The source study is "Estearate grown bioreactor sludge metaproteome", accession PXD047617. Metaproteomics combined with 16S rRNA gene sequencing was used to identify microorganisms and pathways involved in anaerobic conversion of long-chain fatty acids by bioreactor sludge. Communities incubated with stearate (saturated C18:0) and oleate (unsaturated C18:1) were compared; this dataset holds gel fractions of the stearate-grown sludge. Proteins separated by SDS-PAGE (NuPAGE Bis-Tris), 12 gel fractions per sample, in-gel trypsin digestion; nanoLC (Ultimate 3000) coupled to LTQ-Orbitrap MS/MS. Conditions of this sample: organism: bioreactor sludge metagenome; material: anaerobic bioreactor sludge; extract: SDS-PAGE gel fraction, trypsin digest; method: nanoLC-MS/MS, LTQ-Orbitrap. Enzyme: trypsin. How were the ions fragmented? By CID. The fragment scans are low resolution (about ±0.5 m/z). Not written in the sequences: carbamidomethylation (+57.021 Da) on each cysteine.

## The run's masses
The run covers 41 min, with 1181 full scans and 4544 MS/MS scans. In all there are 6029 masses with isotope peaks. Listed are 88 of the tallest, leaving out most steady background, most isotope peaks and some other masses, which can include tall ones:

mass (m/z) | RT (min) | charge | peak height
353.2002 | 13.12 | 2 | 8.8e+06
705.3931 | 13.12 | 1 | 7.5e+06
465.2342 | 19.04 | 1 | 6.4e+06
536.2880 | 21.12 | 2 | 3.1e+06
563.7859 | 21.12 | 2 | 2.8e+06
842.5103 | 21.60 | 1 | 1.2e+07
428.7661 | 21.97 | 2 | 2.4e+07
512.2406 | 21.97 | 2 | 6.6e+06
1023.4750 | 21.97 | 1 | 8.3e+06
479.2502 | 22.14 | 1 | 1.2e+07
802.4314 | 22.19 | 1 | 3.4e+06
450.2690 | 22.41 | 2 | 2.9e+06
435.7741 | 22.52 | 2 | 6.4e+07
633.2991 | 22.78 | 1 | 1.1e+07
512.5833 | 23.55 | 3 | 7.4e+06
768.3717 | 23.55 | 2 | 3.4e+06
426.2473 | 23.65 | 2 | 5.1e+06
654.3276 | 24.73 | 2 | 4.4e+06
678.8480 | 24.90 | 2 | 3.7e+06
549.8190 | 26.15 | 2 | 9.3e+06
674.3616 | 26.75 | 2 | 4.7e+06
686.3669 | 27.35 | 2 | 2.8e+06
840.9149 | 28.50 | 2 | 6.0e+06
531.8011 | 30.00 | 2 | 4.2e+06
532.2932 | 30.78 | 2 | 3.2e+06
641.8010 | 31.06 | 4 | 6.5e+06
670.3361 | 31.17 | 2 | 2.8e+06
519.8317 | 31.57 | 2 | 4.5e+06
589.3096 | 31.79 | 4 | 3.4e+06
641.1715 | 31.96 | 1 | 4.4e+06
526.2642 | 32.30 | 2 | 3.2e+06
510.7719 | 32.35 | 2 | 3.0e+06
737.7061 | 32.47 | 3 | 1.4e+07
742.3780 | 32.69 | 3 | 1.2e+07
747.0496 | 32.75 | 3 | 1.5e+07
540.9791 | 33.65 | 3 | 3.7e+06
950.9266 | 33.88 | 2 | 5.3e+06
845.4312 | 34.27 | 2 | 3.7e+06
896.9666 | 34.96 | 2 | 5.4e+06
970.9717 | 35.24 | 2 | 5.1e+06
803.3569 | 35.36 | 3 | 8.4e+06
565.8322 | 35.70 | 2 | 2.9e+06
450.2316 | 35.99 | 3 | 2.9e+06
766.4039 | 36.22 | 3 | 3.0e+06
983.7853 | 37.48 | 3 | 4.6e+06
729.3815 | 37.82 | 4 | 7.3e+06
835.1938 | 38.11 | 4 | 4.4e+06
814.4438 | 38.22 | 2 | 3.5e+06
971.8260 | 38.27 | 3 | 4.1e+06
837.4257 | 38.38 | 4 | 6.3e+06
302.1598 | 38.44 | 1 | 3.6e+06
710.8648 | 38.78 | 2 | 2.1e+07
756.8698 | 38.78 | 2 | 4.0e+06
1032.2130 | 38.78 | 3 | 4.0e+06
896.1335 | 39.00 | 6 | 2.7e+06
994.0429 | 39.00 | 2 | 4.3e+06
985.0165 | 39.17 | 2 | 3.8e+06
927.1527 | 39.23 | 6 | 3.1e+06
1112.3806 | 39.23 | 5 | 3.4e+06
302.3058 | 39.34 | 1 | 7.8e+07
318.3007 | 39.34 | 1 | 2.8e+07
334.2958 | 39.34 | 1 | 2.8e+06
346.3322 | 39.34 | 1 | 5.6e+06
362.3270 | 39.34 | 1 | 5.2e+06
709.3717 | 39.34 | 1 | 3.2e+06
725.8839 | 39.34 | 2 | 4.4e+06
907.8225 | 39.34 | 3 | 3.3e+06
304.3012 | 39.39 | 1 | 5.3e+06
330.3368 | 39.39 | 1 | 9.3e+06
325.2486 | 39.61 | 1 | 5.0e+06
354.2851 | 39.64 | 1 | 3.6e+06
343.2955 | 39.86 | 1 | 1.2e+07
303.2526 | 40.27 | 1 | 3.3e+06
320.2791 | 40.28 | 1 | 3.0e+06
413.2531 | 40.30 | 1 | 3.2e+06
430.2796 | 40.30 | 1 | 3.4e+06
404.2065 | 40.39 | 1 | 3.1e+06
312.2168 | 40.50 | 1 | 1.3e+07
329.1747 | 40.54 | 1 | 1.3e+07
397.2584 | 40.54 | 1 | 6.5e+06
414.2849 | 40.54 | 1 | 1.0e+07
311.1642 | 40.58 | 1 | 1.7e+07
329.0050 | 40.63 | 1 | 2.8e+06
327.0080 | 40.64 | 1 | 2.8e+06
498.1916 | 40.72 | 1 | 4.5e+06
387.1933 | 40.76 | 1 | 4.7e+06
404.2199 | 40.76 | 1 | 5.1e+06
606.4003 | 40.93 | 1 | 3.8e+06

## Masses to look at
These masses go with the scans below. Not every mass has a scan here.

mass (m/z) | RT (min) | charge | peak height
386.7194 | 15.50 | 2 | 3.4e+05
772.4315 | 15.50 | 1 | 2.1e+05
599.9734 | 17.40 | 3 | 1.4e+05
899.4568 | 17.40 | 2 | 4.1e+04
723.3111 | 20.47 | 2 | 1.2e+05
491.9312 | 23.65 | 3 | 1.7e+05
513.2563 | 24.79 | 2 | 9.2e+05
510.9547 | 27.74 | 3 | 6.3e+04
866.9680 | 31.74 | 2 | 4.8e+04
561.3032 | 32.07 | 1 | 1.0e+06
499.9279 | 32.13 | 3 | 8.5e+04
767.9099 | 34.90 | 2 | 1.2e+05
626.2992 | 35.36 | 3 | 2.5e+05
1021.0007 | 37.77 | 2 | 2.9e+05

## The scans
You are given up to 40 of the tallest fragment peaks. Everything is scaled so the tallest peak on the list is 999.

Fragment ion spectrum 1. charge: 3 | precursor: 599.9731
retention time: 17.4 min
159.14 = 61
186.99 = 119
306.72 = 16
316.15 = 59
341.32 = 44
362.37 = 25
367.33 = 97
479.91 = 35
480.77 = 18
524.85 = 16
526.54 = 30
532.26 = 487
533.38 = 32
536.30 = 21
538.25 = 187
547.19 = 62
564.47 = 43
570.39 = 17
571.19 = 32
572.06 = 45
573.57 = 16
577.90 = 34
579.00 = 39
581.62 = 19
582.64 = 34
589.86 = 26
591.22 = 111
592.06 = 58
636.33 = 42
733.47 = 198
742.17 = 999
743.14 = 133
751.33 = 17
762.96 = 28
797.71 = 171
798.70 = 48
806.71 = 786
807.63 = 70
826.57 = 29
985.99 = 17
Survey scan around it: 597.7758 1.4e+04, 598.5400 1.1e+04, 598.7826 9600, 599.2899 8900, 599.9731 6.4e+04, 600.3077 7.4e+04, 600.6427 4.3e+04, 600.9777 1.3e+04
Identified fragments:
y6: 636.33
y7: 733.47
y7++: 367.33
y9++: 479.91
y11++: 572.06
y14++: 742.17
y15++: 806.71
y15+++: 538.25
y16+++: 571.19
b2: 186.99
b3: 316.15
b16++: 826.57
a2: 159.14
y15-H2O++ or y15-NH3++: 797.71
Ranked matches:
1. SVEPDKPSPQPM[Oxidation]GTAIK: 90%

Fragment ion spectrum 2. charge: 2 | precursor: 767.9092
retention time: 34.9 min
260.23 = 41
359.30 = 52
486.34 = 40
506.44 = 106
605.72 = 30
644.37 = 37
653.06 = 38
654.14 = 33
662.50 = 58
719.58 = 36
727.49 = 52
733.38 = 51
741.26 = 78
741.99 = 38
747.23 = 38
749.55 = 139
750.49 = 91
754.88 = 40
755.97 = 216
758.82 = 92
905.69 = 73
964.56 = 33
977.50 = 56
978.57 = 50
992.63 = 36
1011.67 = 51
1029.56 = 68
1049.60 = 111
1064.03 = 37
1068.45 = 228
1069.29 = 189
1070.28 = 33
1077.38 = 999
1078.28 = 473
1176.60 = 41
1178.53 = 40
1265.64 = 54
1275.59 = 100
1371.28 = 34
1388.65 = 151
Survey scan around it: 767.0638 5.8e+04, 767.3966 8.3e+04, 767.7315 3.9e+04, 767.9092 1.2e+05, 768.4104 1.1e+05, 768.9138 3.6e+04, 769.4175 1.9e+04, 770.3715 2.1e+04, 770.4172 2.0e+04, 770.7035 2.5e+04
Identified fragments:
y2: 260.23
y3: 359.30
y4: 506.44
y6: 733.38
y8: 905.69
y9: 992.63
y10: 1049.60
y11: 1178.53
y12: 1265.64
b4: 486.34
b10: 1029.56
b11: 1176.60
b12: 1275.59
b13: 1388.65
p-H2O++: 758.82
Ranked matches:
1. RISEGSGDNIFVIK: 90%

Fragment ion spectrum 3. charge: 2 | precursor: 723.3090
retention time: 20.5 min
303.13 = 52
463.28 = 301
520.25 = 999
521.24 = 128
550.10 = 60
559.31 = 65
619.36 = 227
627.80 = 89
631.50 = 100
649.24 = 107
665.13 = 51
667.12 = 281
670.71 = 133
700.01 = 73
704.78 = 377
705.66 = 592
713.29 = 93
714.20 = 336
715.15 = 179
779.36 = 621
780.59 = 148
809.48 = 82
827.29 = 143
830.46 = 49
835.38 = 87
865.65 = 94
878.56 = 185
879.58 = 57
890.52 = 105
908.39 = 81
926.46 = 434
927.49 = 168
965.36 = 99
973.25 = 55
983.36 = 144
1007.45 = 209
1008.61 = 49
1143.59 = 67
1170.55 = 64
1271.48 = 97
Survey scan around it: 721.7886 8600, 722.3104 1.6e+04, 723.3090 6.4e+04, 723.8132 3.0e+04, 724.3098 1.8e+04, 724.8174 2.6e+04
Identified fragments:
y2: 303.13
y3: 463.28
y4: 520.25
y5: 619.36
y6: 779.36
y7: 878.56
y8: 1007.45
y9: 1170.55
b6: 667.12
b7: 827.29
b8: 926.46
b9: 983.36
b10: 1143.59
b5-H2O: 550.10
b6-H2O: 649.24
b7-H2O: 809.48
b8-H2O: 908.39
b9-H2O: 965.36
y10 or b11: 1271.48
p-H2O++: 714.20
y4 13C: 521.24
y7 13C: 879.58
b8 13C: 927.49
y8 13C: 1008.61
Ranked matches:
1. SSTYEVCVGCQR: 99%

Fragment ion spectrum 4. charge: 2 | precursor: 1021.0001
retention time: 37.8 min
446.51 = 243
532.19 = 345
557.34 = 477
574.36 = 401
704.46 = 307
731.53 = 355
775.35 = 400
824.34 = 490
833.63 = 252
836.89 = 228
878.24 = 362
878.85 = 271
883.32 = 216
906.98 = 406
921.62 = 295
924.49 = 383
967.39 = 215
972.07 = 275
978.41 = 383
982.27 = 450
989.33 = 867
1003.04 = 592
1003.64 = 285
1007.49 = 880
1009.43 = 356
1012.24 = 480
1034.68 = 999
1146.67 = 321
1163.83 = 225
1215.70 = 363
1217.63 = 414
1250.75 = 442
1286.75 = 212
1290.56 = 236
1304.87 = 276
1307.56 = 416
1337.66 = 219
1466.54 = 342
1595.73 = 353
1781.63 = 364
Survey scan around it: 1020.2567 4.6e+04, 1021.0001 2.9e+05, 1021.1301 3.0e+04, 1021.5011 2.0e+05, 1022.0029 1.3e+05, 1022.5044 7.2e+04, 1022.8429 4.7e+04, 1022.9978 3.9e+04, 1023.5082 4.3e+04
Identified fragments:
y3: 446.51
y4: 574.36
y6: 824.34
y8: 1034.68
y9: 1163.83
y10: 1250.75
y11: 1337.66
y12: 1466.54
y14++: 833.63
y15++: 883.32
b6: 704.46
b8: 878.24
b9: 1007.49
b11: 1217.63
b12: 1304.87
b14: 1595.73
b15: 1781.63
b5-H2O: 557.34
b12-H2O: 1286.75
p-H2O++: 1012.24
Ranked matches:
1. FEVQAESSEPLSYQWLK: 99%

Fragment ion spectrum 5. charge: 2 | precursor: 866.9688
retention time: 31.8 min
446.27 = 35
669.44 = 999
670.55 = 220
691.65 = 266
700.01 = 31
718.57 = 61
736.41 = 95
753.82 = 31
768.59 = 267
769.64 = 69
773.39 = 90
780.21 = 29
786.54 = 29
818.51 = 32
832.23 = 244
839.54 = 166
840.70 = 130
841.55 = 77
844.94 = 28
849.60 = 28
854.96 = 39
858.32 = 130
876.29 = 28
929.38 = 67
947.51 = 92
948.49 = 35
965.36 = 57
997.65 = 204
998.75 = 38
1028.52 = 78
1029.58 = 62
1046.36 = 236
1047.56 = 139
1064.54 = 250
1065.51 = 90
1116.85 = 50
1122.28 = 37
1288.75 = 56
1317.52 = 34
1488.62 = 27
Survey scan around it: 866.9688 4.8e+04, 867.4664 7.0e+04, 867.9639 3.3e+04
Identified fragments:
y7: 669.44
y8: 768.59
y9: 839.54
y11: 997.65
y15++: 691.65
y16++: 773.39
b7: 736.41
b10: 965.36
b11: 1064.54
b10-H2O: 947.51
p-H2O++: 858.32
y7 13C: 670.55
y8 13C: 769.64
y11 13C: 998.75
b11 13C: 1065.51
Ranked matches:
1. STYPSSISAAVPGGVIAR: 90%

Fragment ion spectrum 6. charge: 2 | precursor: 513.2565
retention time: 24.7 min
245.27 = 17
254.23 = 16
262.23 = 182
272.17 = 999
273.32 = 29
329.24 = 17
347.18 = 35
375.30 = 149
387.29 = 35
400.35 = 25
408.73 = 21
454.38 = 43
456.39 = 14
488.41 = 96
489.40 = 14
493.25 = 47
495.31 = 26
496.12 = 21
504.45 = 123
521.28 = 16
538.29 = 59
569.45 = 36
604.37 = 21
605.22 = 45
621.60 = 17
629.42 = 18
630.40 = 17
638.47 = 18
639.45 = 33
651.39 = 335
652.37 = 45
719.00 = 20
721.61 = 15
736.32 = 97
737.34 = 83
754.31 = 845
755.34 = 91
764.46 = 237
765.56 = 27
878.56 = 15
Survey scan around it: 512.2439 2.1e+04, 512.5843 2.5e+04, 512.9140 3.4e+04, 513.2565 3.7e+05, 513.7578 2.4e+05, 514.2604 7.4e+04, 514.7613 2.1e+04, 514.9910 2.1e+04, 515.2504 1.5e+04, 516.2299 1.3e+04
Identified fragments:
y2: 272.17
y3: 387.29
y4: 488.41
y5: 651.39
y6: 764.46
b2: 262.23
b3: 375.30
b4: 538.29
b5: 639.45
b6: 754.31
b6-H2O: 736.32
a3: 347.18
p-H2O++: 504.45
y4 13C: 489.40
y5 13C: 652.37
b6 13C: 755.34
y6 13C: 765.56
Ranked matches:
1. FNIYTDPR: 99%

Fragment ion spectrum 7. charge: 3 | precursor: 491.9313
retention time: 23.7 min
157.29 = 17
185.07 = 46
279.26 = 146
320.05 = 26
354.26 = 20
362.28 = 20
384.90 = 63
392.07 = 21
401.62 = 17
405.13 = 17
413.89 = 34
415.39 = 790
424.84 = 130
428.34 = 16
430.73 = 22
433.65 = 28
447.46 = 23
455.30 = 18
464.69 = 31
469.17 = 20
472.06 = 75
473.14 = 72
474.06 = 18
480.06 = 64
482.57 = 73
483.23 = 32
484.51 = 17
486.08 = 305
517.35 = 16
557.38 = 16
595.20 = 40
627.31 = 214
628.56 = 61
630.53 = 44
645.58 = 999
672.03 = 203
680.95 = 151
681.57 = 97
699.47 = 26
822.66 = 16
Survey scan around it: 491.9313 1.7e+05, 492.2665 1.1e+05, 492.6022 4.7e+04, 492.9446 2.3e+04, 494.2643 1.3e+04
Identified fragments:
y6: 630.53
y11++: 595.20
y12++: 645.58
y13++: 680.95
b2: 185.07
y12-H2O+++: 424.84
y13-H2O++: 672.03
b6-H2O: 627.31
b8-H2O++: 413.89
b4 or y8++: 415.39
p-H2O+++: 486.08
Ranked matches:
1. IATEDDAKDIAALK: 90%

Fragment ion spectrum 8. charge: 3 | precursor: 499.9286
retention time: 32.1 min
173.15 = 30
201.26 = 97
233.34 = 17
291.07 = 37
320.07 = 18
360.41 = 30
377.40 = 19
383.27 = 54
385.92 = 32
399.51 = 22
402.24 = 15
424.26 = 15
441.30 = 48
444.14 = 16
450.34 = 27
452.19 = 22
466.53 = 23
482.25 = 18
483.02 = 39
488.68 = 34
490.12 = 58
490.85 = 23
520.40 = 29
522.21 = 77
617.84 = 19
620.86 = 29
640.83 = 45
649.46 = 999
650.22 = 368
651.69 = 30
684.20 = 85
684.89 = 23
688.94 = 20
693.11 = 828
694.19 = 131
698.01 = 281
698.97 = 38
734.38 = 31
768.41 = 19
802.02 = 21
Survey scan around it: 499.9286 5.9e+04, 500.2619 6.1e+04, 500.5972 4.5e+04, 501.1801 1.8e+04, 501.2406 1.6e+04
Identified fragments:
y8++: 490.12
y10++: 620.86
y11++: 649.46
y12++: 693.11
b2: 201.26
b5: 520.40
b7: 734.38
y12-H2O++: 684.20
a2: 173.15
Ranked matches:
1. ISGFDVDLEPIHR: 99%

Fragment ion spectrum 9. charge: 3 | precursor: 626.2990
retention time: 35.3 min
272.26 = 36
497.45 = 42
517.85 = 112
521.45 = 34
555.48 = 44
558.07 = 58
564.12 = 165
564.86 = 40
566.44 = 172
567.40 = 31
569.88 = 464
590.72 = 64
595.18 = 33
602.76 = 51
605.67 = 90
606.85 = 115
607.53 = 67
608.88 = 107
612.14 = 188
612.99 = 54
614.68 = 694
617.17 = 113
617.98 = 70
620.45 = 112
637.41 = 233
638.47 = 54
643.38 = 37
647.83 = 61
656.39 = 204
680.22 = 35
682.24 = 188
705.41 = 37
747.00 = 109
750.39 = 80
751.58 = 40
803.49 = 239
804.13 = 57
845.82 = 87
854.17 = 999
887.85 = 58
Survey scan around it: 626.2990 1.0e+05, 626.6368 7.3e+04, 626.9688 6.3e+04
Identified fragments:
y4: 566.44
y5: 637.41
y6: 750.39
y8++: 517.85
y10++: 617.17
y11++: 682.24
y13++: 803.49
y14++: 854.17
y14+++: 569.88
b3: 272.26
b12++: 656.39
b11-H2O++: 612.14
y4 13C: 567.40
y5 13C: 638.47
y6 13C: 751.58
Ranked matches:
1. GITNEEAQHFLADFER: 99%

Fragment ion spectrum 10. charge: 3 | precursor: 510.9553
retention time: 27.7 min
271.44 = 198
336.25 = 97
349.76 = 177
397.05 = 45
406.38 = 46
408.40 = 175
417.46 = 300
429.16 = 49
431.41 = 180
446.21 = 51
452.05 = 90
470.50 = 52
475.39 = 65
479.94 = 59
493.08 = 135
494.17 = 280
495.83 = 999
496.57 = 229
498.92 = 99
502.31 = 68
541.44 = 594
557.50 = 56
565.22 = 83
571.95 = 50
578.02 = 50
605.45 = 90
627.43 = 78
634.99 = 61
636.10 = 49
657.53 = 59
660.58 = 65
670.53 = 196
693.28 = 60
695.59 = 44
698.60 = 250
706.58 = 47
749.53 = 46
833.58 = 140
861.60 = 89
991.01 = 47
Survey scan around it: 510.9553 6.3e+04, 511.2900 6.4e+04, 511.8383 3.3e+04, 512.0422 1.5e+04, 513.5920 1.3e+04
Identified fragments:
y5: 541.44
y5++: 271.44
y6: 670.53
y7: 833.58
y7++: 417.46
b6: 698.60
b6++: 349.76
b7: 861.60
b7++: 431.41
b8++: 495.83
b11++: 657.53
y7-H2O++: 408.40
Ranked matches:
1. VRLEAEYEPILAK: 90%

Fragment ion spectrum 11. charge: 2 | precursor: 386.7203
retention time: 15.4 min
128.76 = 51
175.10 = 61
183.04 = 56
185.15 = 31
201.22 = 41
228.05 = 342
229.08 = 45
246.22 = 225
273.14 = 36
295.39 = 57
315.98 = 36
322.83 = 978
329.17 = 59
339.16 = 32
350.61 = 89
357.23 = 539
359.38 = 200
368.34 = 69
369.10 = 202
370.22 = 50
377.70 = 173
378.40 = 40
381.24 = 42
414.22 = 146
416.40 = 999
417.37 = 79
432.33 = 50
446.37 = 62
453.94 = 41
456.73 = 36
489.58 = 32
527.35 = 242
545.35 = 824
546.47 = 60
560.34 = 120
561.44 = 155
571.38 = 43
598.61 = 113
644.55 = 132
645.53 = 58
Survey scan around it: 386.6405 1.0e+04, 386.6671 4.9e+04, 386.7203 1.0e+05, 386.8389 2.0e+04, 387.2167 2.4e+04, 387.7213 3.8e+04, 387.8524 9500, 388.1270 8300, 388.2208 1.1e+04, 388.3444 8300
Identified fragments:
y1: 175.10
y2: 246.22
y3: 359.38
y4: 416.40
y5: 545.35
b3: 228.05
b4: 357.23
b5: 414.22
b6: 527.35
b7: 598.61
b4-H2O: 339.16
p-H2O++: 377.70
y4 13C: 417.37
y5 13C: 546.47
Ranked matches:
1. IGGEGLAR: 95%

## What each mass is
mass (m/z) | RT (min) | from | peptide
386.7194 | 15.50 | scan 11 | IGGEGLAR
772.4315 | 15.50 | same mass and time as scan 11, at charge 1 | IGGEGLAR
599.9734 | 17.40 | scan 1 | SVEPDKPSPQPM[Oxidation]GTAIK
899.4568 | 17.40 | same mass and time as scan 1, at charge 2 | SVEPDKPSPQPM[Oxidation]GTAIK
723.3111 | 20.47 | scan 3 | SSTYEVCVGCQR
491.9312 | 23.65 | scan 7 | IATEDDAKDIAALK
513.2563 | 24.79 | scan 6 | FNIYTDPR
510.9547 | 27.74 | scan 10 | VRLEAEYEPILAK
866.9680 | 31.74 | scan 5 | STYPSSISAAVPGGVIAR
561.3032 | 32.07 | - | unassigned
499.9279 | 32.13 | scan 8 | ISGFDVDLEPIHR
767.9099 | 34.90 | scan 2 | RISEGSGDNIFVIK
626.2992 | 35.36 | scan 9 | GITNEEAQHFLADFER
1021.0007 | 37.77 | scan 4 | FEVQAESSEPLSYQWLK